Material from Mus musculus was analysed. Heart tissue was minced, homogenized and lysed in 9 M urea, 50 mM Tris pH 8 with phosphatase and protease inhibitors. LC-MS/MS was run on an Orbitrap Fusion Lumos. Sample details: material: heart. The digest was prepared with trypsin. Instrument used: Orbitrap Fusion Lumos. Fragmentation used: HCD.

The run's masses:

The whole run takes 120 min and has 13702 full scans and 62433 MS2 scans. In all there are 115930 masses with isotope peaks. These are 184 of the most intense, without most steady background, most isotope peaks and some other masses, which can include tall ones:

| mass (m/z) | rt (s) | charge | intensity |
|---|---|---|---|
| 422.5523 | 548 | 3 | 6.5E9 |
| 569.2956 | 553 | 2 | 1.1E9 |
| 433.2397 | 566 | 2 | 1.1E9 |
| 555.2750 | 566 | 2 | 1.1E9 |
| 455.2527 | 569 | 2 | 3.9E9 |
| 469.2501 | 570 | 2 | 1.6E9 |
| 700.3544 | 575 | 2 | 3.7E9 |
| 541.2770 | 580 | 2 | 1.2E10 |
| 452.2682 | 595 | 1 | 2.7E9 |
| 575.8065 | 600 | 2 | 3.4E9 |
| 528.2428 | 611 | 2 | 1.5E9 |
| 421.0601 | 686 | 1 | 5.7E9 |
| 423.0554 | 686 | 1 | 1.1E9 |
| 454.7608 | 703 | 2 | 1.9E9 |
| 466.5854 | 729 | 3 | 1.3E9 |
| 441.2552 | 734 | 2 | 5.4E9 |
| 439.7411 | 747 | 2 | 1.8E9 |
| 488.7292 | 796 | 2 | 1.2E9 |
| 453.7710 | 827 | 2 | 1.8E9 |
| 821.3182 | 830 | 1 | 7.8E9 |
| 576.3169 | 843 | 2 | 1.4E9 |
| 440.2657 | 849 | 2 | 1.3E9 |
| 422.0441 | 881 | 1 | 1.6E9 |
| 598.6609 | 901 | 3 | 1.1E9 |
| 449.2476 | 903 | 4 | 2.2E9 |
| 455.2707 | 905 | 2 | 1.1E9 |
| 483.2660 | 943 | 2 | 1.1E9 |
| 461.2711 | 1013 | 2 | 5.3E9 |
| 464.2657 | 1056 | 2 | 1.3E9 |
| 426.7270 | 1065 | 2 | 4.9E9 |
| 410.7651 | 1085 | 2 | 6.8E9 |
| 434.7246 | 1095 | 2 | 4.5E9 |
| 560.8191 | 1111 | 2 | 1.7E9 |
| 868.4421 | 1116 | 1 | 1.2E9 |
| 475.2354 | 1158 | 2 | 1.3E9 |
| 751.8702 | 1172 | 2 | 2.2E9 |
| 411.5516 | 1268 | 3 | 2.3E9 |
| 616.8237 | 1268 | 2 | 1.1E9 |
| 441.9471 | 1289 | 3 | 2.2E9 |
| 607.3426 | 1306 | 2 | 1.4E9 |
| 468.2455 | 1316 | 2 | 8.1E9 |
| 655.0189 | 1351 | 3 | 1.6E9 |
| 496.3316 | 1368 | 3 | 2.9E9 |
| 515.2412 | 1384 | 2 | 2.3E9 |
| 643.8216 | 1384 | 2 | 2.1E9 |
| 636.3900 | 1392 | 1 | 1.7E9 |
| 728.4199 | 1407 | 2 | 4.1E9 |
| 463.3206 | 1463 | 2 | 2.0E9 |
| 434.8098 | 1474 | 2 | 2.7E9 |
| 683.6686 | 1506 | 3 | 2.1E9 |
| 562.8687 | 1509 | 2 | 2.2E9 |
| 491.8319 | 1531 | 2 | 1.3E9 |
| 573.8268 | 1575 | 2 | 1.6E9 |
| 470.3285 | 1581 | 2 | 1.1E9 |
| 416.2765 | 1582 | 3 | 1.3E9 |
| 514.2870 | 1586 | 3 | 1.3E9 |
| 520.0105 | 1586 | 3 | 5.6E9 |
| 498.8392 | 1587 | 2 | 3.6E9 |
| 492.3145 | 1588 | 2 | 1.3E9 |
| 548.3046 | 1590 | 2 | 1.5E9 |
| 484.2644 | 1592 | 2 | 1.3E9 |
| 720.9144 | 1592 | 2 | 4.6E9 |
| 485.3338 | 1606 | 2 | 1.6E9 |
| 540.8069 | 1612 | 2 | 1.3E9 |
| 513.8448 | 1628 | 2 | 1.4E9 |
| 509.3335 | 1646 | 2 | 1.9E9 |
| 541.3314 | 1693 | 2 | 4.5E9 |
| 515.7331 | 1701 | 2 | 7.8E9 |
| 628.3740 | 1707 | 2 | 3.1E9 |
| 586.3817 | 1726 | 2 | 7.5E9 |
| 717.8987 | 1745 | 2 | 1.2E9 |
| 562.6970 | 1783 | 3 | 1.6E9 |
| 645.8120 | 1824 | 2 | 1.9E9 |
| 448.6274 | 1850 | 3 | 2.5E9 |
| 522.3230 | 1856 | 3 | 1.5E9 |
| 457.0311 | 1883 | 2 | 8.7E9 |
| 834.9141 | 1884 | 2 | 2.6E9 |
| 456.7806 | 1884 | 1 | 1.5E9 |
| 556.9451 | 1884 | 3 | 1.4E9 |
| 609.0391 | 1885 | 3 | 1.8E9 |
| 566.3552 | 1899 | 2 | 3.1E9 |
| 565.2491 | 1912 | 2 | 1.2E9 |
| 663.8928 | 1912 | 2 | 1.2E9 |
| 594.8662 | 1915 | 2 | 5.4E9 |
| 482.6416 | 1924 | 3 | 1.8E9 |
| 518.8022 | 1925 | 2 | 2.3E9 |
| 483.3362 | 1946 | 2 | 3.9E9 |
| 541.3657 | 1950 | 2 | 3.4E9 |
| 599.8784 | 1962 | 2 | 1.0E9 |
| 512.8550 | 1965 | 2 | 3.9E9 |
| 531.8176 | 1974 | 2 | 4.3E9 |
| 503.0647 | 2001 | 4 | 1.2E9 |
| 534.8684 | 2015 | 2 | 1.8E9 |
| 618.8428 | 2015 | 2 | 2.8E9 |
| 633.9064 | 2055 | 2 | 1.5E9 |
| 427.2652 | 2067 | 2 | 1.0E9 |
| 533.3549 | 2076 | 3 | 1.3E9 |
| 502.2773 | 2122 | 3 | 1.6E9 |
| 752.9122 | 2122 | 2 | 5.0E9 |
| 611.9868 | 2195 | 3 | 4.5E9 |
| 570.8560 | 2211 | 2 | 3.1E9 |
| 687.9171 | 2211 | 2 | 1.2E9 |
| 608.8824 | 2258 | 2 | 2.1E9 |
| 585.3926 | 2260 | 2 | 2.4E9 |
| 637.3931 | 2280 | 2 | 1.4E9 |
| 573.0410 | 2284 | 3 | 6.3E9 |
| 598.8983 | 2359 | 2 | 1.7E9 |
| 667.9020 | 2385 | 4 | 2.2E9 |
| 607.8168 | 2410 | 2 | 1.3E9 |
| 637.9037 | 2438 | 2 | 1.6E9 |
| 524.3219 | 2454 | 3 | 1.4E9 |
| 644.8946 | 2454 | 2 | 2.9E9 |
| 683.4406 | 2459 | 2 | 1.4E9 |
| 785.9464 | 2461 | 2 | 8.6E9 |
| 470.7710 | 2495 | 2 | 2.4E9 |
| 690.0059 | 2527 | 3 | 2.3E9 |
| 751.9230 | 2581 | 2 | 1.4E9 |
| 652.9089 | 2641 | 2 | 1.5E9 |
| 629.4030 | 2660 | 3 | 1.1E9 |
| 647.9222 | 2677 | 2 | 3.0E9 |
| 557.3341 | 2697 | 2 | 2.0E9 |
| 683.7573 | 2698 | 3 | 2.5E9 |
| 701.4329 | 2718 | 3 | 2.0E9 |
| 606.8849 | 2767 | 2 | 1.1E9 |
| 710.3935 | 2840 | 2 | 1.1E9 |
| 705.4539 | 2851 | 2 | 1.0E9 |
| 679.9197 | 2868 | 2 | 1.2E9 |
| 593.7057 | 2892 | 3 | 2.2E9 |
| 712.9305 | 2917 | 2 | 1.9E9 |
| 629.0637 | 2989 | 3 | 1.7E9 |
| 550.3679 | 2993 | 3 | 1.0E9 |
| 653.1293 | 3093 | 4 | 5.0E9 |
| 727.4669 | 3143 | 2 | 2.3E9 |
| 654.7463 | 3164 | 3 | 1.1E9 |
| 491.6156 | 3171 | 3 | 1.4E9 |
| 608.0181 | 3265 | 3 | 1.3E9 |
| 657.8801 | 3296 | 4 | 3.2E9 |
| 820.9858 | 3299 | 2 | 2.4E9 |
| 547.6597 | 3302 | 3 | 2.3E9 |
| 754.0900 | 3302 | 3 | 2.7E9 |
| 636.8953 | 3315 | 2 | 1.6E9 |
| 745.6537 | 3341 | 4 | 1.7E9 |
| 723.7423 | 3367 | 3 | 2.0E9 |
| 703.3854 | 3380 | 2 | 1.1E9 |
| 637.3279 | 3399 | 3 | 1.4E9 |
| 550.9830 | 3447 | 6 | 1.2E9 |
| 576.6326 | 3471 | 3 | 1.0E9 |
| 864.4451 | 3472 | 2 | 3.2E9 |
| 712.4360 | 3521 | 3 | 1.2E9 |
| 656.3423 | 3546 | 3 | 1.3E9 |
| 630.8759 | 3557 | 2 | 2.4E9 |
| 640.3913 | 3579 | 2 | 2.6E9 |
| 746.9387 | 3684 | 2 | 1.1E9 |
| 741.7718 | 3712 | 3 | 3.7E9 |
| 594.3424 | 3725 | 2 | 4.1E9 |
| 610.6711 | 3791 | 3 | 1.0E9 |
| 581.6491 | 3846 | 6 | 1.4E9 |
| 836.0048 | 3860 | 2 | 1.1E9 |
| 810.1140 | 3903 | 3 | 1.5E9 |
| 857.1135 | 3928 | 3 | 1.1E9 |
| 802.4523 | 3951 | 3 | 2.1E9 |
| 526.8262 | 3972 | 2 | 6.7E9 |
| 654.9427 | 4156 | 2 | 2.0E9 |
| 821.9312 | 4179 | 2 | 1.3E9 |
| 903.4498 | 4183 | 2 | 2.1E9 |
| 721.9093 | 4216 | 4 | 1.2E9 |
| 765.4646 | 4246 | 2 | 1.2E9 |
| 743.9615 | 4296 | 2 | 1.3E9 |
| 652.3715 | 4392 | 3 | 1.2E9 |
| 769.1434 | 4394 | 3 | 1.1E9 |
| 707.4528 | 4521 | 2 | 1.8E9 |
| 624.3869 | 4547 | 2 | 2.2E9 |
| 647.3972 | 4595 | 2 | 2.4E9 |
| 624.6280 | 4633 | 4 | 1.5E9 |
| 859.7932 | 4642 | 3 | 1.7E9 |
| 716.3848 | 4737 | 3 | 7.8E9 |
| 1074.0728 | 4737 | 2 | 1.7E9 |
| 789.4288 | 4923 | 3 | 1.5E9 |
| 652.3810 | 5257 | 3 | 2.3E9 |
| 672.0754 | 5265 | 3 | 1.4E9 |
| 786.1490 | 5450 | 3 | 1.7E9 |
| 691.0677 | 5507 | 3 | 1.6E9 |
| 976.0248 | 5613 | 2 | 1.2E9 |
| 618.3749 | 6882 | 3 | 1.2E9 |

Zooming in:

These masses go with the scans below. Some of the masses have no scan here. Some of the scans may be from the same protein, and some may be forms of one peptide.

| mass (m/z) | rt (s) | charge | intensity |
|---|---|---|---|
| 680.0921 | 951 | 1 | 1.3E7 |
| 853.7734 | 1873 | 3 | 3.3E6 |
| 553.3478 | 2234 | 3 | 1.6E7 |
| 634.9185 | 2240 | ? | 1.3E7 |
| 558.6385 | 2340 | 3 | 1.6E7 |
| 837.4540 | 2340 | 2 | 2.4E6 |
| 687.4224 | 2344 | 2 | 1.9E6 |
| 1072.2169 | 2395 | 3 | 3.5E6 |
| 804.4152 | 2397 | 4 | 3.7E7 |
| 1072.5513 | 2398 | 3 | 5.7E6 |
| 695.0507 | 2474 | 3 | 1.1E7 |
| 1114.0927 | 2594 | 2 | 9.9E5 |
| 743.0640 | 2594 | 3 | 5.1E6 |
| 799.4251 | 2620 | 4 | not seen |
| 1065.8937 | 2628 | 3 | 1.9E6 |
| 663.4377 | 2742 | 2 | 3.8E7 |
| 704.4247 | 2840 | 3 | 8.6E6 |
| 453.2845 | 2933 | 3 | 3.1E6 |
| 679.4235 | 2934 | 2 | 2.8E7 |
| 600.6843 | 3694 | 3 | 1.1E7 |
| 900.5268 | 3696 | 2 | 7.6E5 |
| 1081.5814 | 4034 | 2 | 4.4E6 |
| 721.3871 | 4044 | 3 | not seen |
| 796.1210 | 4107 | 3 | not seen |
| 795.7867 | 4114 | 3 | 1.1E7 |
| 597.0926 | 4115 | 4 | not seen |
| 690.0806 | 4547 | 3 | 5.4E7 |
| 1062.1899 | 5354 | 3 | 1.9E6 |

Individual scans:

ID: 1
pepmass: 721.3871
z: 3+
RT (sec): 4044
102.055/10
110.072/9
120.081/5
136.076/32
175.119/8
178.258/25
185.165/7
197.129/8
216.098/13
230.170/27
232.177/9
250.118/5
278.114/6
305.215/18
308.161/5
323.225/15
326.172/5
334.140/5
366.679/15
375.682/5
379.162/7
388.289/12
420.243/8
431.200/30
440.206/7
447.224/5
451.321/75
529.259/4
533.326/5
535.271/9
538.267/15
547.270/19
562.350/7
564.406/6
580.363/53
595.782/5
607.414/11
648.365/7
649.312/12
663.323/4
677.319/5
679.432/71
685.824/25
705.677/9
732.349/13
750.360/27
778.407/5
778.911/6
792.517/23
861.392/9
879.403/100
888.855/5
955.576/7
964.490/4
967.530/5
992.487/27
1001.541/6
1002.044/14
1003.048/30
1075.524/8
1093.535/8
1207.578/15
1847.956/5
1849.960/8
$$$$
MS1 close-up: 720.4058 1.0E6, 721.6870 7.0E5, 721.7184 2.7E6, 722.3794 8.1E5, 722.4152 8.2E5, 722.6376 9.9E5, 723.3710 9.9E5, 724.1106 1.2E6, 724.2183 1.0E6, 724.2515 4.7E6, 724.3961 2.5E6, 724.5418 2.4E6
Call: (tmtpro)-DDGGTEITNYIVEK(tmtpro)
How sure: very strong
From: Titin (Ttn, A2ASS6)
Peaks accounted for: [(879.403, "b6"), (451.321, "y1"), (679.432, "y3"), (580.363, "y2"), (136.076, "Imm-Y"), (750.360, "b5"), (992.487, "b7"), (792.517, "y4"), (305.215, "whole tag"), (1207.578, "b9"), (216.098, "TN internal"), (732.349, "b5-H2O"), (649.312, "b4"), (102.055, "Imm-E"), (535.271, "b2"), (861.392, "b6-H2O"), (420.243, "b1"), (1093.535, "b8"), (1075.524, "b8-H2O"), (955.576, "y5"), (562.350, "y2-H2O"), (379.162, "TNY internal"), (278.114, "NY internal"), (250.118, "NY-CO internal"), (964.490, "a7")]

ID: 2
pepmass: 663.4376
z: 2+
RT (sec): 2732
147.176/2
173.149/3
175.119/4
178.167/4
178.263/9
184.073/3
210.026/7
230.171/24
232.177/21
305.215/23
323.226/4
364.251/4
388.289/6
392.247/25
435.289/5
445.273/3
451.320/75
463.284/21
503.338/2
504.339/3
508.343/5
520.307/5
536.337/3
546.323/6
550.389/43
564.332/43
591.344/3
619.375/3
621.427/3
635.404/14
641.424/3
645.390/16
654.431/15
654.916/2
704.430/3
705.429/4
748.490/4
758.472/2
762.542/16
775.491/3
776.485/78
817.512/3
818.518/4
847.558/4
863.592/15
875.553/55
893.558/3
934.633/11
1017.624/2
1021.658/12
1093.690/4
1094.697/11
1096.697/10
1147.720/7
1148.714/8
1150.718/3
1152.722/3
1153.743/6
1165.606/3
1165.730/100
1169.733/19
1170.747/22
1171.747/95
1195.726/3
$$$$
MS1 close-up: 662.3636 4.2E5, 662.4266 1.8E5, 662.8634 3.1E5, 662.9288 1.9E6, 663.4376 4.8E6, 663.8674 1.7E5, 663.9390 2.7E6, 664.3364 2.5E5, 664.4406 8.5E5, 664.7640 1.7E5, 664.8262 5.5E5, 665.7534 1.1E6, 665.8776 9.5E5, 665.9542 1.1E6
Call: (tmtpro)-SATVLVK(tmtpro)
How sure: strong
From: Titin (Ttn, A2ASS6)
Peaks accounted for: [(776.485, "b5"), (451.320, "y1"), (875.553, "b6"), (564.332, "b3"), (550.389, "y2"), (392.247, "b1"), (305.215, "whole tag"), (463.284, "b2"), (762.542, "y4"), (645.390, "b4-H2O"), (654.431, "precursor-H2O(2+)"), (863.592, "y5"), (934.633, "y6"), (546.323, "b3-H2O"), (435.289, "a2"), (364.251, "a1"), (847.558, "a6"), (748.490, "a5"), (536.337, "a3"), (445.273, "b2-H2O"), (758.472, "b5-H2O")]

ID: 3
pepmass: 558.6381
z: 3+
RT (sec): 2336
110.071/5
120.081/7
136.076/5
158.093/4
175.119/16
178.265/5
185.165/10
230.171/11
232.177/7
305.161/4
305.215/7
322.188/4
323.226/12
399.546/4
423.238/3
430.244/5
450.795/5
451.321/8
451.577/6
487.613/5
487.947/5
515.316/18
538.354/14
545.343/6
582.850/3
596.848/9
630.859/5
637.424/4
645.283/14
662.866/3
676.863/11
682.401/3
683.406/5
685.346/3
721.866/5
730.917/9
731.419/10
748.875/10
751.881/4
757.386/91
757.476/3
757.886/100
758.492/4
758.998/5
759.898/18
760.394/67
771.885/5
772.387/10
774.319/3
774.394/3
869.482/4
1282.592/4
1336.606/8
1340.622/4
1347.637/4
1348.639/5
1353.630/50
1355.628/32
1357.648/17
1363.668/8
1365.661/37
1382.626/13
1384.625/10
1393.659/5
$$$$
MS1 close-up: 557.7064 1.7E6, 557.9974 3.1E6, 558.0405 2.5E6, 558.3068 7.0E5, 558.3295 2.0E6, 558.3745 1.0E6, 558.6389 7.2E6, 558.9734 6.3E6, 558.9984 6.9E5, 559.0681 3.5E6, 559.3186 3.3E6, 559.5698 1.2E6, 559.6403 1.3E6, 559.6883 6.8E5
Call: (tmtpro)-YK(tmtpro)EYC(cam)FR
How sure: strong
From: Titin (Ttn, A2ASS6)
Peaks accounted for: [(515.316, "b3(2+)"), (175.119, "y1"), (645.283, "y4"), (676.863, "b5(2+)"), (596.848, "b4(2+)"), (305.215, "whole tag"), (120.081, "Imm-F"), (450.795, "b2(2+)"), (136.076, "Imm-Y"), (158.093, "y1-NH3"), (322.188, "y2"), (305.161, "y2-NH3"), (774.319, "y5")]

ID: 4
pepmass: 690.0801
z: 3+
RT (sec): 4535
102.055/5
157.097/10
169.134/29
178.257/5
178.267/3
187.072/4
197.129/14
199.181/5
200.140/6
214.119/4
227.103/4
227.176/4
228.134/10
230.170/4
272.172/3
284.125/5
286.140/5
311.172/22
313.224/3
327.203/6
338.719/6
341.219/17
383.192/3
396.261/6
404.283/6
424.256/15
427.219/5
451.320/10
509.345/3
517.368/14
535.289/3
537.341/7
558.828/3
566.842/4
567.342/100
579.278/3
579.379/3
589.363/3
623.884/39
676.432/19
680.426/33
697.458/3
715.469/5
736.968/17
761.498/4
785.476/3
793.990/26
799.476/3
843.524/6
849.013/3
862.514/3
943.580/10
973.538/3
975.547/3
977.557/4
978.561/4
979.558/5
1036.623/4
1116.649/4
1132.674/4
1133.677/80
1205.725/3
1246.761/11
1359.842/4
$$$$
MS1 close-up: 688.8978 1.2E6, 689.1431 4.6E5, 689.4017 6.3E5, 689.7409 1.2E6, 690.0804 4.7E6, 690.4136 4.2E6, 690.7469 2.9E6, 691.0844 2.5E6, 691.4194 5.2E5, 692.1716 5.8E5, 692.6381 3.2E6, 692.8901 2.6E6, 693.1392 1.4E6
Call: (tmtpro)-VLPTIDLSTM(ox)PQK(tmtpro) selected as M+1
How sure: moderate
From: Titin (Ttn, A2ASS6), if the peptide is right
Peaks accounted for: [(676.432, "y3"), (517.368, "b2"), (943.580, "b6"), (451.320, "y1"), (404.283, "b1"), (338.719, "y3(2+)"), (715.469, "b4"), (697.458, "b4-H2O"), (579.379, "y2")]

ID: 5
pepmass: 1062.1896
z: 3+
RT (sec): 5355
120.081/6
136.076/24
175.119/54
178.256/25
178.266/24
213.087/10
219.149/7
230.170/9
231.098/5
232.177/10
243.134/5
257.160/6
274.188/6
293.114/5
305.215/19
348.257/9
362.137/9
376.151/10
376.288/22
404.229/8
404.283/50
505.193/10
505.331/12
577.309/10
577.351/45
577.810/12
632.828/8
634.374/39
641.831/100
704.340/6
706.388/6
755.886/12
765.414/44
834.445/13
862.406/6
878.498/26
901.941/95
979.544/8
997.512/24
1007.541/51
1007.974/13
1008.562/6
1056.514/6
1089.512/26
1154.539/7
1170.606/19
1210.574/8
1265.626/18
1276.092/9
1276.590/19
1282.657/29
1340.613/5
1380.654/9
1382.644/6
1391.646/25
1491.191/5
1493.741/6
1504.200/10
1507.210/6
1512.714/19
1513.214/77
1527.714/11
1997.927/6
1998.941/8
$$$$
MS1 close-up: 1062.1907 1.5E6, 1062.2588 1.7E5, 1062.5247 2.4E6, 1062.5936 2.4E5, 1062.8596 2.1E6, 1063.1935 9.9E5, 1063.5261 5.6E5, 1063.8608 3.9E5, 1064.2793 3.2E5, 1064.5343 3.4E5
Call: (tmtpro)-VTEMLEYPDYELDERYQEGVFVR
How sure: very strong
From: Titin (Ttn, A2ASS6)
Peaks accounted for: [(641.831, "y10(2+)"), (901.941, "y14(2+)"), (175.119, "y1"), (1007.541, "b6"), (404.283, "b1"), (577.351, "y5"), (765.414, "b4"), (634.374, "b3"), (1282.657, "y10"), (1089.512, "y17(2+)"), (878.498, "b5"), (136.076, "Imm-Y"), (997.512, "y8"), (376.288, "a1"), (1276.590, "y20(2+) iso1"), (305.215, "whole tag"), (1170.606, "b7"), (1265.626, "y10-NH3"), (1007.974, "y16(2+)"), (834.445, "y7"), (505.331, "b2"), (577.810, "y9(2+) iso1"), (755.886, "y12(2+)"), (213.087, "PD internal"), (376.151, "YPD internal"), (577.309, "y9(2+)"), (505.193, "EYPD internal"), (1276.092, "y20(2+)"), (362.137, "TEM internal"), (1380.654, "y11-NH3"), (404.229, "y3-NH3"), (632.828, "y10-H2O(2+)"), (979.544, "a6"), (1210.574, "y19(2+)"), (1998.941, "y16-NH3 iso1"), (1493.741, "y12-NH3"), (1382.644, "b20(2+)"), (120.081, "Imm-F"), (274.188, "y2"), (706.388, "y6"), (1056.514, "precursor-NH3(3+)"), (257.160, "y2-NH3"), (1997.927, "y16-NH3"), (1340.613, "y21(2+)"), (243.134, "LE internal"), (231.098, "TE internal"), (293.114, "EY internal")]

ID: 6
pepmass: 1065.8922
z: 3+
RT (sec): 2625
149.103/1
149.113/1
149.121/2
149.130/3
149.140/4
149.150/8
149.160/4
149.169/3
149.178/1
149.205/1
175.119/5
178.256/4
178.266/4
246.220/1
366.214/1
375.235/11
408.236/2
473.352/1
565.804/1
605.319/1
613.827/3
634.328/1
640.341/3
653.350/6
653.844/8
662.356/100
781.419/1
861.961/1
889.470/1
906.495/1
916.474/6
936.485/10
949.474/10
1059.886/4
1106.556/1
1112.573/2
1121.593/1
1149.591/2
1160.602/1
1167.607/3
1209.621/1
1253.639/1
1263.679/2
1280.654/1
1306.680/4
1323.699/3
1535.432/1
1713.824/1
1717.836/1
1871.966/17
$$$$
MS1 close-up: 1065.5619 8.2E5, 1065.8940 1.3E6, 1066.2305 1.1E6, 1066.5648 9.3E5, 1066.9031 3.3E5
Call: (tmtpro)-ASEASRPIMAQNPVDPPGRPEVTDVTR selected as M+1
How sure: weak
From: Titin (Ttn, A2ASS6), if the peptide is right
Peaks accounted for: [(662.356, "y12(2+)"), (1871.966, "b15"), (375.235, "y3"), (936.485, "b15(2+)"), (653.844, "y12-NH3(2+)"), (916.474, "y8"), (653.350, "y12-H2O(2+)"), (175.119, "y1"), (1306.680, "y12-NH3"), (1059.886, "precursor-NH3(3+)"), (1323.699, "y12"), (613.827, "y11(2+)"), (408.236, "PPGR internal"), (1112.573, "y10-NH3"), (889.470, "b6-NH3"), (1209.621, "y11-NH3"), (605.319, "y11-NH3(2+)"), (906.495, "b6"), (634.328, "PPGRPE internal")]

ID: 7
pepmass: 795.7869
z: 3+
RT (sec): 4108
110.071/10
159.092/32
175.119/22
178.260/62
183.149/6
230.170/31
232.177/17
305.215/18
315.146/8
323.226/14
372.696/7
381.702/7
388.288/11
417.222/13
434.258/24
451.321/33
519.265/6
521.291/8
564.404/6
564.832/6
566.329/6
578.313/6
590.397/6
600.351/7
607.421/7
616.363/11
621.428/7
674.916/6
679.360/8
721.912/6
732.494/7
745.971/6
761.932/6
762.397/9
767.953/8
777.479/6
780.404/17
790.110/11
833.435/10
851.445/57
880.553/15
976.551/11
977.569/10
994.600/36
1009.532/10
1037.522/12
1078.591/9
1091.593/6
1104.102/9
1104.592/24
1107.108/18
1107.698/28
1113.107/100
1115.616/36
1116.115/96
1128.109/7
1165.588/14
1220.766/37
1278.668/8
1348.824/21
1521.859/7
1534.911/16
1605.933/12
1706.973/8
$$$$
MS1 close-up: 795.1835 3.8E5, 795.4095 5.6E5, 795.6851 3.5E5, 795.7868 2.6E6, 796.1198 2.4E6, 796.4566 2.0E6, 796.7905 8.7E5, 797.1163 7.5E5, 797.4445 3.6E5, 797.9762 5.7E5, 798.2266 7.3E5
Call: (tmtpro)-ESGTTAWQLINSSVK(tmtpro)R
How sure: very strong
From: Titin (Ttn, A2ASS6)
Peaks accounted for: [(851.445, "b6"), (1220.766, "y8"), (994.600, "y6"), (159.092, "Imm-W"), (434.258, "b1"), (175.119, "y1"), (1348.824, "y9"), (305.215, "whole tag"), (780.404, "b5"), (1534.911, "y10"), (880.553, "y5"), (1165.588, "b8"), (1037.522, "b7"), (1605.933, "y11"), (976.551, "y15(2+)"), (790.110, "precursor-NH3(3+)"), (977.569, "y6-NH3"), (1009.532, "a7"), (833.435, "b6-H2O"), (762.397, "b5-H2O"), (1706.973, "y12"), (521.291, "b2"), (679.360, "b4"), (767.953, "y10(2+)"), (315.146, "WQ internal"), (1278.668, "b9"), (607.421, "y2"), (674.916, "y9(2+)"), (590.397, "y2-NH3"), (578.313, "b3")]

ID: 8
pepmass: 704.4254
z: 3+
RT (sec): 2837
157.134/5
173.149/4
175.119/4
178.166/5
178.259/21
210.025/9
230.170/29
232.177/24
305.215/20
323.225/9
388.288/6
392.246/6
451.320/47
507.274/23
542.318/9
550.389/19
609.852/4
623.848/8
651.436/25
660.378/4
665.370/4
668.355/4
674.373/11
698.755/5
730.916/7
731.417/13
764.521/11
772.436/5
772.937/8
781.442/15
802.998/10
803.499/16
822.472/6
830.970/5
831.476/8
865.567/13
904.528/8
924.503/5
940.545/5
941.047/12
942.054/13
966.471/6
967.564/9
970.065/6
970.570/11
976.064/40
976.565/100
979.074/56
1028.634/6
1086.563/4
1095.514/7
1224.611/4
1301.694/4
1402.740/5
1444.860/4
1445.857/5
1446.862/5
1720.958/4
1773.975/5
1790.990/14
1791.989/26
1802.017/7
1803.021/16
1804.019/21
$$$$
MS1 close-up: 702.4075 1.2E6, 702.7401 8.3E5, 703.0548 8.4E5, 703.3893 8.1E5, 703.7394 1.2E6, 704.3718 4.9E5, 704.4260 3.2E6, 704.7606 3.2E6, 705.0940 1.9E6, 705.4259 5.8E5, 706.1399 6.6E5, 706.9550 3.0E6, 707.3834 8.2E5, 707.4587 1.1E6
Call: (tmtpro)-SDSGK(tmtpro)YTLTVK(tmtpro)
How sure: very strong
From: Titin (Ttn, A2ASS6)
Peaks accounted for: [(451.320, "y1"), (651.436, "y3"), (507.274, "b2"), (305.215, "whole tag"), (550.389, "y2"), (803.499, "y9(2+) iso1"), (781.442, "b9(2+)"), (865.567, "y5"), (674.373, "b7(2+)"), (764.521, "y4"), (802.998, "y9(2+)"), (542.318, "b5(2+)"), (623.848, "b6(2+)"), (772.937, "b9-H2O(2+) iso1"), (831.476, "b10(2+) iso1"), (730.916, "b8(2+)"), (392.246, "b1"), (1028.634, "y6"), (830.970, "b10(2+)"), (772.436, "b9-H2O(2+)"), (665.370, "b7-H2O(2+)")]

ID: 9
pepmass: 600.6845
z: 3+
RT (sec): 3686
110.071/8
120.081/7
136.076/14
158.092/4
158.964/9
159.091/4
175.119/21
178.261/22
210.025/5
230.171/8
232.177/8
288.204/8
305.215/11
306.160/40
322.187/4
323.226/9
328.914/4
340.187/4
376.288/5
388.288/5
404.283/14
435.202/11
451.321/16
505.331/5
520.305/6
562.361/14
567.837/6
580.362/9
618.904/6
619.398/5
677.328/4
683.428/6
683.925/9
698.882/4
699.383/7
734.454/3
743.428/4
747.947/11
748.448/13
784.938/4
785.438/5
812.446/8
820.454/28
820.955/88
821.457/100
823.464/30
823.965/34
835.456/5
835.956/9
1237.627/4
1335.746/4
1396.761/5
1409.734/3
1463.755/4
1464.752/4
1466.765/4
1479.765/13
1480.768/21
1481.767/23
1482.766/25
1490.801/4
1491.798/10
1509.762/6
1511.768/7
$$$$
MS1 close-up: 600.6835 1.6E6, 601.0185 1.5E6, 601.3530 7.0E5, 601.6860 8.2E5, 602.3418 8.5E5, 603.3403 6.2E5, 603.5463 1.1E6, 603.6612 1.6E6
Call: (tmtpro)-VTWK(tmtpro)LEEMR
How sure: very strong
From: Titin (Ttn, A2ASS6)
Peaks accounted for: [(306.160, "y2"), (175.119, "y1"), (404.283, "b1"), (562.361, "b4(2+)"), (748.448, "b7(2+) iso1"), (305.215, "whole tag"), (747.947, "b7(2+)"), (435.202, "y3"), (683.925, "b6(2+) iso1"), (683.428, "b6(2+)"), (618.904, "b5(2+)"), (505.331, "b2"), (1396.761, "y8"), (376.288, "a1"), (158.092, "y1-NH3"), (698.882, "y8(2+)"), (159.091, "Imm-W"), (677.328, "y5")]

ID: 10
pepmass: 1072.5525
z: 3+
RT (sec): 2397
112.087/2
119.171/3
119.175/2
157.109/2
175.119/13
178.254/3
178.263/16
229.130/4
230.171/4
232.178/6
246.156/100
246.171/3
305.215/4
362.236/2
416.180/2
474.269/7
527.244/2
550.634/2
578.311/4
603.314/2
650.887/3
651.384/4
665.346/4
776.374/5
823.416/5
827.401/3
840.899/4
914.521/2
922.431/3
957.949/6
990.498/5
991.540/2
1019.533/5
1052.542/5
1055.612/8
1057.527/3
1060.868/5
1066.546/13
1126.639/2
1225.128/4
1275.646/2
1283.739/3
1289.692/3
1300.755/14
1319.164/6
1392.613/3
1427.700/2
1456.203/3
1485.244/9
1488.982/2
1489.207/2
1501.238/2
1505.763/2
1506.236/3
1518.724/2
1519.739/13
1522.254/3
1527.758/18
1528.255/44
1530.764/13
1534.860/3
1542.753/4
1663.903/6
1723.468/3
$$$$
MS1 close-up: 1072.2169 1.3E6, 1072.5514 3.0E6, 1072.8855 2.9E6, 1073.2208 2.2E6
Call: (tmtpro)-GSESTGPVTC(cam)RDEYAPPK(tmtpro)AELDAR selected as M+1
How sure: very strong
From: Titin (Ttn, A2ASS6)
Peaks accounted for: [(246.156, "y2"), (1300.755, "y9"), (175.119, "y1"), (1066.546, "precursor-NH3(3+)"), (1485.244, "b22(2+)"), (474.269, "y4"), (1319.164, "y21(2+)"), (957.949, "b15(2+)"), (1663.903, "y12"), (776.374, "b12(2+)"), (1019.533, "b8"), (823.416, "b6"), (229.130, "y2-NH3"), (578.311, "b3"), (1225.128, "y19(2+)"), (651.384, "y9(2+) iso1"), (665.346, "b4"), (305.215, "whole tag"), (840.899, "b13(2+)"), (1283.739, "y9-NH3"), (1534.860, "y11"), (650.887, "y9(2+)"), (922.431, "b14(2+)"), (603.314, "y5"), (991.540, "a8"), (157.109, "y1-H2O"), (1275.646, "y20(2+)"), (362.236, "b1"), (112.087, "Imm-R-NH3")]

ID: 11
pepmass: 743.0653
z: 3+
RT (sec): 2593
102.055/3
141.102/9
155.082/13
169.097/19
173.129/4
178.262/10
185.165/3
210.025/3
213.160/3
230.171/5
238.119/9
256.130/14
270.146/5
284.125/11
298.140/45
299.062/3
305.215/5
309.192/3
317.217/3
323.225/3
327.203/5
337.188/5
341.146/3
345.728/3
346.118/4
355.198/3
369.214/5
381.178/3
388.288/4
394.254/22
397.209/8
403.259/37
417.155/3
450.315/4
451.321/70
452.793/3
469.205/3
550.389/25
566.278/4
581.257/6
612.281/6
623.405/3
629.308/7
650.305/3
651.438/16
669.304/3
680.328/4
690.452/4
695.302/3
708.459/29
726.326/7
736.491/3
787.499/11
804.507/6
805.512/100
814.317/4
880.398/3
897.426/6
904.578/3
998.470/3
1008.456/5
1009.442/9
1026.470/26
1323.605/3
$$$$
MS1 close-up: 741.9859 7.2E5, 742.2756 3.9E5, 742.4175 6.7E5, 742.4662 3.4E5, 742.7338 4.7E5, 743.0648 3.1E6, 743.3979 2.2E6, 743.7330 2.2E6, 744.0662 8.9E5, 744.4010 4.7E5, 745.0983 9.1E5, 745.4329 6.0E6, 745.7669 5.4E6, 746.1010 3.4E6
Call: VLAC(cam)NAGGPGEPAEVPGTVK(tmtpro)
How sure: very strong
From: Titin (Ttn, A2ASS6)
Peaks accounted for: [(805.512, "y5"), (451.321, "y1"), (298.140, "EPA internal"), (403.259, "y5(2+)"), (708.459, "y4"), (1026.470, "b11"), (550.389, "y2"), (394.254, "y5-H2O(2+)"), (169.097, "PA internal"), (651.438, "y3"), (256.130, "PGT internal"), (155.082, "GP internal"), (284.125, "PGE internal"), (787.499, "y5-H2O"), (1009.442, "b11-NH3"), (141.102, "PA-CO internal"), (238.119, "PGT-H2O internal"), (397.209, "PAEV internal"), (726.326, "b8-NH3"), (629.308, "b6"), (581.257, "PGEPAE internal"), (612.281, "b6-NH3"), (897.426, "b10"), (305.215, "whole tag"), (1008.456, "b11-H2O"), (690.452, "y4-H2O"), (346.118, "AC(cam)N internal"), (417.155, "AC(cam)NA internal"), (381.178, "PGEP internal"), (102.055, "Imm-E"), (213.160, "b2"), (345.728, "y4-H2O(2+)"), (880.398, "b10-NH3"), (341.146, "GPGE internal"), (1323.605, "b14"), (317.217, "y3-H2O(2+)"), (355.198, "VPGT internal"), (452.793, "y6(2+)"), (998.470, "a11"), (185.165, "a2"), (669.304, "b7-NH3"), (904.578, "y6")]

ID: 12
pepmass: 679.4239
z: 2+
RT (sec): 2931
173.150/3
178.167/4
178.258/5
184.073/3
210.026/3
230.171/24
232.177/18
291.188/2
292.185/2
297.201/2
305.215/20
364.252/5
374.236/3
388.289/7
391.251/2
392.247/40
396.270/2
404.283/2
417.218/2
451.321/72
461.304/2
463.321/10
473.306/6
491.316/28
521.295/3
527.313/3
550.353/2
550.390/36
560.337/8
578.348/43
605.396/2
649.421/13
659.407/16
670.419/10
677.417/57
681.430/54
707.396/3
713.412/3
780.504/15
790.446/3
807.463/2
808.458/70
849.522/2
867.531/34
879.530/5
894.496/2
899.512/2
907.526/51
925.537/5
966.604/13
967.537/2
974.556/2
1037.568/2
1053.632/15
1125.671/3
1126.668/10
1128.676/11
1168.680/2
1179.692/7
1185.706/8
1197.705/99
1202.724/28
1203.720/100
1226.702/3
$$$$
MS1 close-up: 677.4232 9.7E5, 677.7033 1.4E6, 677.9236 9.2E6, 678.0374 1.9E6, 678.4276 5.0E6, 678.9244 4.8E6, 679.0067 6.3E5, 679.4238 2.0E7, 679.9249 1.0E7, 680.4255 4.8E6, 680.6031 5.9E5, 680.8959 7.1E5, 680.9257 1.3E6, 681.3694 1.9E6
Call: (tmtpro)-SVSVMVK(tmtpro)
How sure: very strong
From: Titin (Ttn, A2ASS6)
Peaks accounted for: [(451.321, "y1"), (808.458, "b5"), (677.417, "b4"), (681.430, "y3"), (907.526, "b6"), (578.348, "b3"), (392.247, "b1"), (550.390, "y2"), (867.531, "y5"), (491.316, "b2"), (305.215, "whole tag"), (659.407, "b4-H2O"), (780.504, "y4"), (649.421, "a4"), (966.604, "y6"), (670.419, "precursor-H2O(2+)"), (463.321, "a2"), (560.337, "b3-H2O"), (473.306, "b2-H2O"), (364.252, "a1"), (879.530, "a6"), (790.446, "b5-H2O"), (550.353, "a3"), (417.218, "VSVM internal"), (849.522, "y5-H2O")]

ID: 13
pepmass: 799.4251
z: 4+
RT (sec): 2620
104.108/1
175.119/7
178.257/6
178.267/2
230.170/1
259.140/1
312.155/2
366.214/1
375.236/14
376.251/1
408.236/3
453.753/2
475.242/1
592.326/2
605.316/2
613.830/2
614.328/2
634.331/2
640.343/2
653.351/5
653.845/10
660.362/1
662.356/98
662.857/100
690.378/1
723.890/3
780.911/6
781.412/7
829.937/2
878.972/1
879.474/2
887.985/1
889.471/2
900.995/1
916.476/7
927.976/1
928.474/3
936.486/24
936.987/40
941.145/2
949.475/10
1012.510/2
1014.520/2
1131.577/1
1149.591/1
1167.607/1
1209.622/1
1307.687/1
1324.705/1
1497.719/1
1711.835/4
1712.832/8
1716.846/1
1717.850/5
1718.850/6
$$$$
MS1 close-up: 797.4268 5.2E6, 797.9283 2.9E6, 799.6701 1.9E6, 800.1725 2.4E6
Call: (tmtpro)-ASEASRPIMAQNPVDPPGRPEVTDVTR
How sure: strong
From: Titin (Ttn, A2ASS6)
Peaks accounted for: [(662.857, "y12(2+) iso1"), (662.356, "y12(2+)"), (936.987, "b15(2+) iso1"), (936.486, "b15(2+)"), (375.236, "y3"), (653.845, "y12-NH3(2+)"), (175.119, "y1"), (781.412, "b12(2+) iso1"), (916.476, "y8"), (780.911, "b12(2+)"), (653.351, "y12-H2O(2+)"), (723.890, "b11(2+)"), (408.236, "PPGR internal"), (312.155, "PVD internal"), (879.474, "b14(2+) iso1"), (614.328, "y11(2+) iso1"), (634.331, "PPGRPE internal"), (605.316, "y11-NH3(2+)"), (889.471, "b6-NH3"), (453.753, "b6(2+)"), (592.326, "b3"), (613.830, "y11(2+)"), (259.140, "y2-NH3"), (690.378, "y6"), (878.972, "b14(2+)"), (1209.622, "y11-NH3"), (376.251, "b1"), (927.976, "b15-NH3(2+)"), (1131.577, "b19-NH3(2+)")]

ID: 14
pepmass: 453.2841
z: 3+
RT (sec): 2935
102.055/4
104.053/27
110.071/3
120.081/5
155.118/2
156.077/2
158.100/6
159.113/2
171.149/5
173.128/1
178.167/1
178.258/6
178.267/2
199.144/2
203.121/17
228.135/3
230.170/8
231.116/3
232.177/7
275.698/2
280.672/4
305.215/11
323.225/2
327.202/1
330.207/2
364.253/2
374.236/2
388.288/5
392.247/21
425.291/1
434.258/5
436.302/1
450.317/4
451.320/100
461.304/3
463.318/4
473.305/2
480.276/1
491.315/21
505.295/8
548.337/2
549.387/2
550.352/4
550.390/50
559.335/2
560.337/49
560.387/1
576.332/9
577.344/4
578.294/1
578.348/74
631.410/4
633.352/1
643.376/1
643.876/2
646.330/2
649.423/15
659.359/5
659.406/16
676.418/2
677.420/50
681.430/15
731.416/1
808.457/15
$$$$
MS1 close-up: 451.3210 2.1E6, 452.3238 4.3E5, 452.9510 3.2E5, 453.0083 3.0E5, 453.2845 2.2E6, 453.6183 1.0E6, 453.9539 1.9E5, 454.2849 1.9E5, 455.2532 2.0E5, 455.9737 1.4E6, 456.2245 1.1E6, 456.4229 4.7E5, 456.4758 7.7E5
The same neutral mass as scan 12, in a different charge state and at about the same time. Recurring here: scan 12's b1, b2, b3, b4, b5, y1, y2 and y3.
Call: (tmtpro)-SVSVMVK(tmtpro)
How sure: strong
From: Titin (Ttn, A2ASS6)
Peaks accounted for: [(451.320, "y1"), (578.348, "b3"), (677.420, "b4"), (550.390, "y2"), (560.337, "b3-H2O"), (104.053, "Imm-M"), (491.315, "b2"), (392.247, "b1"), (203.121, "VM-CO internal"), (659.406, "b4-H2O"), (649.423, "a4"), (681.430, "y3"), (808.457, "b5"), (305.215, "whole tag"), (550.352, "a3"), (463.318, "a2"), (231.116, "VM internal"), (473.305, "b2-H2O"), (275.698, "y2(2+)"), (364.253, "a1")]

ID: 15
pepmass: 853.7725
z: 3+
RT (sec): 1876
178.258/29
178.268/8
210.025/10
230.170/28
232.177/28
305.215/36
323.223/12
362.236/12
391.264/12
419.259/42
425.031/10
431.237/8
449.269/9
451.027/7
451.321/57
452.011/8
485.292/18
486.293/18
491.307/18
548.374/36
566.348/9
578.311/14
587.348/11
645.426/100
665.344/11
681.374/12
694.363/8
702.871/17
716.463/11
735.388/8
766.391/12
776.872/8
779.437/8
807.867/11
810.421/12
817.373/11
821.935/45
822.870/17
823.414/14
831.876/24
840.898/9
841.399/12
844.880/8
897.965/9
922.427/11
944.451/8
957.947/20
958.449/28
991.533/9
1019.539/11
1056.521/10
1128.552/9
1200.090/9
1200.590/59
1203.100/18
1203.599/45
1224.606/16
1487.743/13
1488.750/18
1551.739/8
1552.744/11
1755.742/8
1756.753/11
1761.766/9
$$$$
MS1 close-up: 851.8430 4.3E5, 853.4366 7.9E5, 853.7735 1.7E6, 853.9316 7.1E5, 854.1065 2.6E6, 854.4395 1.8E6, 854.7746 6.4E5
Call: (tmtpro)-GSESTGPVTC(cam)RDEYAPPK(tmtpro)
How sure: very strong
From: Titin (Ttn, A2ASS6)
Peaks accounted for: [(645.426, "y3"), (451.321, "y1"), (548.374, "y2"), (305.215, "whole tag"), (958.449, "b15(2+) iso1"), (957.947, "b15(2+)"), (578.311, "b3"), (823.414, "b6"), (841.399, "b13(2+) iso1"), (766.391, "b5"), (362.236, "b1"), (922.427, "b14(2+)"), (665.344, "b4"), (716.463, "y4"), (1552.744, "b12 iso1"), (1019.539, "b8"), (449.269, "b2"), (991.533, "a8"), (840.898, "b13(2+)"), (1551.739, "b12")]

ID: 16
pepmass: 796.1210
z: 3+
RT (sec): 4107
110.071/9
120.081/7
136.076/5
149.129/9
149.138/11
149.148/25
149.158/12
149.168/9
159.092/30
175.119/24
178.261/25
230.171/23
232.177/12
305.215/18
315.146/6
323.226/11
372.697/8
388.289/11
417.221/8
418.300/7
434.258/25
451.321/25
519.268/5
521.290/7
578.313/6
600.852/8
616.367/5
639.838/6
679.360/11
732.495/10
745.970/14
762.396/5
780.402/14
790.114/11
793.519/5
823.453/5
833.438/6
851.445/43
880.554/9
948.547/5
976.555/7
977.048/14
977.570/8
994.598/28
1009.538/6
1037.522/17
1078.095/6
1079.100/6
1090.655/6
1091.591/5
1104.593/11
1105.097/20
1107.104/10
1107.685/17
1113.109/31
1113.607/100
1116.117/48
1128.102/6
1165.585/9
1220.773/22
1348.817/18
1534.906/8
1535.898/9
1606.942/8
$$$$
Call: (tmtpro)-ESGTTAWQLINSSVK(tmtpro)R selected as M+1
How sure: very strong
From: Titin (Ttn, A2ASS6)
Peaks accounted for: [(851.445, "b6"), (159.092, "Imm-W"), (994.598, "y6"), (434.258, "b1"), (175.119, "y1"), (1220.773, "y8"), (305.215, "whole tag"), (1348.817, "y9"), (1037.522, "b7"), (1107.685, "y7"), (977.048, "y15(2+) iso1"), (780.402, "b5"), (790.114, "precursor-NH3(3+)"), (679.360, "b4"), (1165.585, "b8"), (880.554, "y5"), (1535.898, "y10 iso1"), (1534.906, "y10"), (977.570, "y6-NH3"), (976.555, "y15(2+)"), (521.290, "b2"), (578.313, "b3"), (1090.655, "y7-NH3"), (833.438, "b6-H2O"), (823.453, "a6"), (793.519, "y4"), (762.396, "b5-H2O")]

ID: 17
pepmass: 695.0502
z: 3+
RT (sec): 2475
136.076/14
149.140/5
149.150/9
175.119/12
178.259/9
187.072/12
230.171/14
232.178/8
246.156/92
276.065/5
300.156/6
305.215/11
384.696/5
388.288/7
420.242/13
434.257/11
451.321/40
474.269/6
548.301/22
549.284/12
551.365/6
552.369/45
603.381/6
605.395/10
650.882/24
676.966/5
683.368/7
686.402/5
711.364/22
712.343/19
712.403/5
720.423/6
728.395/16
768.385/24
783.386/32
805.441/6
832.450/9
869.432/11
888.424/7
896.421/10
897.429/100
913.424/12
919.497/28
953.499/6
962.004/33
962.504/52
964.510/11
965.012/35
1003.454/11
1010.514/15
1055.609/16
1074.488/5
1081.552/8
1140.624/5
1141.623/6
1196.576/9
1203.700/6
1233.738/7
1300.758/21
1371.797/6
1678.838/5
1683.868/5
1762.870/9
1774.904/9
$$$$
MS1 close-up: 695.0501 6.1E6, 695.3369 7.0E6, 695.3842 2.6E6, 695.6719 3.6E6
Call: (tmtpro)-DEYAPPK(tmtpro)AELDAR
How sure: very strong
From: Titin (Ttn, A2ASS6)
Peaks accounted for: [(246.156, "y2"), (783.386, "b4"), (919.497, "b11(2+)"), (650.882, "y9(2+)"), (1300.758, "y9"), (712.343, "b3"), (136.076, "Imm-Y"), (420.242, "b1"), (175.119, "y1"), (549.284, "b2"), (305.215, "whole tag"), (832.450, "y12(2+)"), (1203.700, "y8"), (300.156, "LDA internal"), (805.441, "b9(2+)"), (474.269, "y4"), (1371.797, "y10"), (686.402, "y10(2+)")]

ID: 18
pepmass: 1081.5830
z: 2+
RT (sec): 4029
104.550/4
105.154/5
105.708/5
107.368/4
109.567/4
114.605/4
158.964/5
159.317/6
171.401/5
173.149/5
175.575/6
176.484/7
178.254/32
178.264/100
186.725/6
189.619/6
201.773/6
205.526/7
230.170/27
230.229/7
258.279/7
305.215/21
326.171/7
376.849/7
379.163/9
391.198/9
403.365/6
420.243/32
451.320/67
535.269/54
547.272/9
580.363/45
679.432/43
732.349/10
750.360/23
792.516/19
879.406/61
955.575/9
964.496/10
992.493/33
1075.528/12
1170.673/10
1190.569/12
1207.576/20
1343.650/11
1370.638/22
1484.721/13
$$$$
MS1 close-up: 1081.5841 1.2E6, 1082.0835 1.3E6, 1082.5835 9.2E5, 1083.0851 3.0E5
Same neutral mass as scan 1, at another charge and at about the same time. Recurring here: that scan's b6, b7, b9, y1, y2, y3, y4 and y5.
Call: (tmtpro)-DDGGTEITNYIVEK(tmtpro)
How sure: very strong
From: Titin (Ttn, A2ASS6)
Peaks accounted for: [(451.320, "y1"), (879.406, "b6"), (535.269, "b2"), (580.363, "y2"), (679.432, "y3"), (992.493, "b7"), (420.243, "b1"), (750.360, "b5"), (1370.638, "b10"), (305.215, "whole tag"), (1207.576, "b9"), (792.516, "y4"), (1075.528, "b8-H2O"), (732.349, "b5-H2O"), (1170.673, "y7"), (964.496, "a7"), (955.575, "y5"), (391.198, "NYI internal"), (379.163, "TNY internal")]

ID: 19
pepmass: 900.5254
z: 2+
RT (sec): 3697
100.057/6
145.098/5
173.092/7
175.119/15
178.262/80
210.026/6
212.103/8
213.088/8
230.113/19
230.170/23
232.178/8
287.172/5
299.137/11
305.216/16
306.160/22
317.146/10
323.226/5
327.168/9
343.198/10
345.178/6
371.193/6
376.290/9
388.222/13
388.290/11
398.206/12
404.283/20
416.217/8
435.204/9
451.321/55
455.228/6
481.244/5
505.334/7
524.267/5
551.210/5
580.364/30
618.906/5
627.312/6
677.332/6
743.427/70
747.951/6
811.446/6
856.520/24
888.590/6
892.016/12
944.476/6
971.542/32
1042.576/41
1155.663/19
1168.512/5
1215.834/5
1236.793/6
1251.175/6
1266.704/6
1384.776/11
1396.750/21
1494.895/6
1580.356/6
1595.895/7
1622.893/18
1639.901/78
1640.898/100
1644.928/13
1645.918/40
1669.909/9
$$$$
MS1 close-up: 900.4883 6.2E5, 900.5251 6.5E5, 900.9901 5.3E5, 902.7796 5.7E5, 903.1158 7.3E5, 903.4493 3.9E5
Same neutral mass as scan 9, at another charge and at about the same time. Shared peaks include scan 9's b2, b5(2+), b7(2+), y1, y2, y3, y5 and y8.
Call: (tmtpro)-VTWK(tmtpro)LEEMR
How sure: strong
From: Titin (Ttn, A2ASS6)
Peaks accounted for: [(306.160, "y2"), (1396.750, "y8"), (404.283, "b1"), (305.216, "whole tag"), (175.119, "y1"), (892.016, "precursor-NH3(2+)"), (435.204, "y3"), (376.290, "a1"), (505.334, "b2"), (677.332, "y5"), (1236.793, "b5"), (747.951, "b7(2+)"), (1494.895, "b7"), (618.906, "b5(2+)")]

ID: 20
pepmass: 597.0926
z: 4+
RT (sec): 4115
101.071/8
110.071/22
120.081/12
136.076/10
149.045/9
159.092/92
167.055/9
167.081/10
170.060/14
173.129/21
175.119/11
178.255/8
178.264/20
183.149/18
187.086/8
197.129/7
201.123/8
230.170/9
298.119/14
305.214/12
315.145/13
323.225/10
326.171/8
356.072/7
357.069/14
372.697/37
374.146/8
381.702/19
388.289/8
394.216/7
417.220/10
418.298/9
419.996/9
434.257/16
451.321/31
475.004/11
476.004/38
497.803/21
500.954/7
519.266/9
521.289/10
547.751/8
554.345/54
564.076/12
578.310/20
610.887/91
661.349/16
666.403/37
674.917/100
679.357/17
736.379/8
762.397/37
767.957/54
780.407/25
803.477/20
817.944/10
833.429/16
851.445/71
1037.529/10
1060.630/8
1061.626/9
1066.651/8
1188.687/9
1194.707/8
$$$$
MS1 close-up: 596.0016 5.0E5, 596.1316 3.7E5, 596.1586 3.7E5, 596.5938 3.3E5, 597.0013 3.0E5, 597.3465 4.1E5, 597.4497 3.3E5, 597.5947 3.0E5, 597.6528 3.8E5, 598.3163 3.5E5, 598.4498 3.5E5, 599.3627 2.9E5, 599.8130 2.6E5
The same neutral mass as scan 7, in a different charge state and at about the same time. The peaks in common include scan 7's b3, b4, b5, b6, b7, y1, y9(2+) and y10(2+).
Call: (tmtpro)-ESGTTAWQLINSSVK(tmtpro)R
How sure: very strong
From: Titin (Ttn, A2ASS6)
Peaks accounted for: [(674.917, "y9(2+)"), (159.092, "Imm-W"), (610.887, "y8(2+)"), (851.445, "b6"), (767.957, "y10(2+)"), (554.345, "y7(2+)"), (666.403, "y9-NH3(2+)"), (762.397, "b5-H2O"), (780.407, "b5"), (497.803, "y6(2+)"), (803.477, "y11(2+)"), (578.310, "b3"), (679.357, "b4"), (833.429, "b6-H2O"), (661.349, "b4-H2O"), (434.257, "b1"), (315.145, "WQ internal"), (305.214, "whole tag"), (175.119, "y1"), (521.289, "b2"), (1037.529, "b7"), (101.071, "Imm-Q")]

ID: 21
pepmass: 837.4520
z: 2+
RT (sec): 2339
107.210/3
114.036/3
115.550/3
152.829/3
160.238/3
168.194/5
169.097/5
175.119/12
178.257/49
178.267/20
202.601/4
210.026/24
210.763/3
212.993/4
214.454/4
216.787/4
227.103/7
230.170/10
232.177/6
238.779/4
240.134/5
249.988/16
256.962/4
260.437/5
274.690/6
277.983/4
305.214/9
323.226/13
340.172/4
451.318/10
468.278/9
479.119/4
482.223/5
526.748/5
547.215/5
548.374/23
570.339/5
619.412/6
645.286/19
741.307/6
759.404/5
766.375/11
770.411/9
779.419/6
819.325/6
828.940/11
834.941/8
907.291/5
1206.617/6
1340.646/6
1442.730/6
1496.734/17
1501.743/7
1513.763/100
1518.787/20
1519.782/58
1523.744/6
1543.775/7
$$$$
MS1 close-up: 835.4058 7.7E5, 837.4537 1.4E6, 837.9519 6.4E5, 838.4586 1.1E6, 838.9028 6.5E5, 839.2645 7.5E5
Call: (tmtpro)-YK(tmtpro)EYC(cam)FR
How sure: strong
From: Titin (Ttn, A2ASS6)
Peaks accounted for: [(645.286, "y4"), (175.119, "y1"), (828.940, "precursor-NH3(2+)"), (305.214, "whole tag"), (468.278, "b1"), (1206.617, "y6"), (482.223, "y3")]

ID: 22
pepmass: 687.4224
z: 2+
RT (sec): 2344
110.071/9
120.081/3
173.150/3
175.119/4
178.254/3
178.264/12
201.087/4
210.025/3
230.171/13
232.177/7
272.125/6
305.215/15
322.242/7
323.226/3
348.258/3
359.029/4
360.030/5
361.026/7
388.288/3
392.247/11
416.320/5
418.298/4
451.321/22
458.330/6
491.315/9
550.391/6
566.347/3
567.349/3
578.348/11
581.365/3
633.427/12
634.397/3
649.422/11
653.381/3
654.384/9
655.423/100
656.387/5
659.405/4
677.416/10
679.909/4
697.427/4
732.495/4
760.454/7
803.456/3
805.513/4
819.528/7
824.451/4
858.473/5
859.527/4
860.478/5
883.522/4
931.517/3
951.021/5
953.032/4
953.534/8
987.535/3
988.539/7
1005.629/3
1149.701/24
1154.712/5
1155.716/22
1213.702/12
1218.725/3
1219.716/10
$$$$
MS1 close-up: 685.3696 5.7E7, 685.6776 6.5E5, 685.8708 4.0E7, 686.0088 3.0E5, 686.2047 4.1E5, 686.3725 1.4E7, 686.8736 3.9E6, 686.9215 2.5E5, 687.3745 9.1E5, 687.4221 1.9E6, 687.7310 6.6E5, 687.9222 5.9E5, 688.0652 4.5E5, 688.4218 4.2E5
Against scan 12, the neutral mass is about 16.00 Da heavier. Recurring here: that scan's b1, b2, b3, b4, y1 and y2. Shifted by that mass: scan 12's b5 to 824.451, y3 to 697.427, y5 to 883.522.
Call: (tmtpro)-SVSVM(ox)VK(tmtpro)
How sure: very strong
From: Titin (Ttn, A2ASS6)
Peaks accounted for: [(655.423, "precursor-CH4SO(2+)"), (451.321, "y1"), (305.215, "whole tag"), (633.427, "y3-CH4SO"), (649.422, "a4"), (578.348, "b3"), (392.247, "b1"), (677.416, "b4"), (491.315, "b2"), (819.528, "y5-CH4SO"), (760.454, "b5-CH4SO"), (550.391, "y2"), (824.451, "b5"), (883.522, "y5"), (697.427, "y3"), (659.405, "b4-H2O"), (732.495, "y4-CH4SO"), (859.527, "b6-CH4SO")]

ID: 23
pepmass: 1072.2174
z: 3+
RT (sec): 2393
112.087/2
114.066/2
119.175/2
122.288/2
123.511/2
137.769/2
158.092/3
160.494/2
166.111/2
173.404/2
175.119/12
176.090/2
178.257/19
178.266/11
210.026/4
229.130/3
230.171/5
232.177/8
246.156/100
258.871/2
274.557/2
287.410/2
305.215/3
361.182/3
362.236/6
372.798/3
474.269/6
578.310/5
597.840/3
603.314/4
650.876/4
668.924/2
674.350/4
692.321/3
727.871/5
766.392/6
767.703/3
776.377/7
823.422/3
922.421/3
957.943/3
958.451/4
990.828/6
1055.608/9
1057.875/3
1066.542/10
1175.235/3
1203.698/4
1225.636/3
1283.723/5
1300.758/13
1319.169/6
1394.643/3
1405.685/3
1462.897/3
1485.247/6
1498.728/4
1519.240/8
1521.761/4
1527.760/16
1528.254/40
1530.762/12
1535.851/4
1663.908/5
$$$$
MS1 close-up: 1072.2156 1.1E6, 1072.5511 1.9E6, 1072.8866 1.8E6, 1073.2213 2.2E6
Against scan 15, the neutral mass is about 655.33 Da heavier. The peaks in common include scan 15's b1, b3, b5, b6, b14(2+) and b15(2+). Moved by the same mass: that scan's y2 to 1203.698 (y8 here), y3 to 1300.758 (y9 here).
Call: (tmtpro)-GSESTGPVTC(cam)RDEYAPPK(tmtpro)AELDAR
How sure: very strong
From: Titin (Ttn, A2ASS6)
Peaks accounted for: [(246.156, "y2"), (1300.758, "y9"), (175.119, "y1"), (1066.542, "precursor-NH3(3+)"), (776.377, "b12(2+)"), (474.269, "y4"), (1485.247, "b22(2+)"), (362.236, "b1"), (766.392, "b5"), (1319.169, "y21(2+)"), (1283.723, "y9-NH3"), (1663.908, "y12"), (578.310, "b3"), (958.451, "b15(2+) iso1"), (674.350, "y6"), (650.876, "y9(2+)"), (603.314, "y5"), (1203.698, "y8"), (957.943, "b15(2+)"), (158.092, "y1-NH3"), (922.421, "b14(2+)"), (229.130, "y2-NH3"), (305.215, "whole tag"), (361.182, "y3"), (823.422, "b6"), (112.087, "Imm-R-NH3")]

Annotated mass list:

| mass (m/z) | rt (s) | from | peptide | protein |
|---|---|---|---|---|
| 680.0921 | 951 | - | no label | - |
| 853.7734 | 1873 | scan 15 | (tmtpro)-GSESTGPVTC(cam)RDEYAPPK(tmtpro) | Ttn |
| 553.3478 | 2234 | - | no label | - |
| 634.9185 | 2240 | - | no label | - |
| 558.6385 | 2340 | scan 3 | (tmtpro)-YK(tmtpro)EYC(cam)FR | Ttn |
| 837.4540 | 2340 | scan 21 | (tmtpro)-YK(tmtpro)EYC(cam)FR | Ttn |
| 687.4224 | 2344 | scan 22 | (tmtpro)-SVSVM(ox)VK(tmtpro) | Ttn |
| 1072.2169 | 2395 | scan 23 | (tmtpro)-GSESTGPVTC(cam)RDEYAPPK(tmtpro)AELDAR | Ttn |
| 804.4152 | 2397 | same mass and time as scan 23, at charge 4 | (tmtpro)-GSESTGPVTC(cam)RDEYAPPK(tmtpro)AELDAR | Ttn |
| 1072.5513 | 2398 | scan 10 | (tmtpro)-GSESTGPVTC(cam)RDEYAPPK(tmtpro)AELDAR selected as M+1 | Ttn |
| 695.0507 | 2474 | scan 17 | (tmtpro)-DEYAPPK(tmtpro)AELDAR | Ttn |
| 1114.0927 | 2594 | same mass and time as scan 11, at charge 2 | VLAC(cam)NAGGPGEPAEVPGTVK(tmtpro) | Ttn |
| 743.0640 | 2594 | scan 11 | VLAC(cam)NAGGPGEPAEVPGTVK(tmtpro) | Ttn |
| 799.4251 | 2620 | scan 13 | (tmtpro)-ASEASRPIMAQNPVDPPGRPEVTDVTR | Ttn |
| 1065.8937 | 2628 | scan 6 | (tmtpro)-ASEASRPIMAQNPVDPPGRPEVTDVTR selected as M+1 (uncertain) | Ttn, if the peptide is right |
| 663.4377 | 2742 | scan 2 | (tmtpro)-SATVLVK(tmtpro) | Ttn |
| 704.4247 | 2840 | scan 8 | (tmtpro)-SDSGK(tmtpro)YTLTVK(tmtpro) | Ttn |
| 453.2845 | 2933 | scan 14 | (tmtpro)-SVSVMVK(tmtpro) | Ttn |
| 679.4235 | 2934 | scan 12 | (tmtpro)-SVSVMVK(tmtpro) | Ttn |
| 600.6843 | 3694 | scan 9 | (tmtpro)-VTWK(tmtpro)LEEMR | Ttn |
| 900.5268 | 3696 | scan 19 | (tmtpro)-VTWK(tmtpro)LEEMR | Ttn |
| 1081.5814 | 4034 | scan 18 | (tmtpro)-DDGGTEITNYIVEK(tmtpro) | Ttn |
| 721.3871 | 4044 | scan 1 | (tmtpro)-DDGGTEITNYIVEK(tmtpro) | Ttn |
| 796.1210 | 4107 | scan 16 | (tmtpro)-ESGTTAWQLINSSVK(tmtpro)R selected as M+1 | Ttn |
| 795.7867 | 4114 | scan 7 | (tmtpro)-ESGTTAWQLINSSVK(tmtpro)R | Ttn |
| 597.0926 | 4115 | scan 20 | (tmtpro)-ESGTTAWQLINSSVK(tmtpro)R | Ttn |
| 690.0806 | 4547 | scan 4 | (tmtpro)-VLPTIDLSTM(ox)PQK(tmtpro) selected as M+1 (uncertain) | Ttn, if the peptide is right |
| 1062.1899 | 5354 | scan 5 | (tmtpro)-VTEMLEYPDYELDERYQEGVFVR | Ttn |

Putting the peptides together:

- Scans 1, 2, 3, 5, 7, 8, 9, 10, 11, 12, 13, 14, 15, 16, 17, 18, 19, 20, 21, 22 and 23: 13 peptides of Titin (Ttn, A2ASS6). These scans cover residues 30468-30476, 30556-30569, 30571-30586, 30597-30603, 30715-30741, 30817-30840, 30902-30912, 30919-30925, 31316-31322 and 31896-31938 of its 35213 residues. Scans 4 and 6 may belong here too.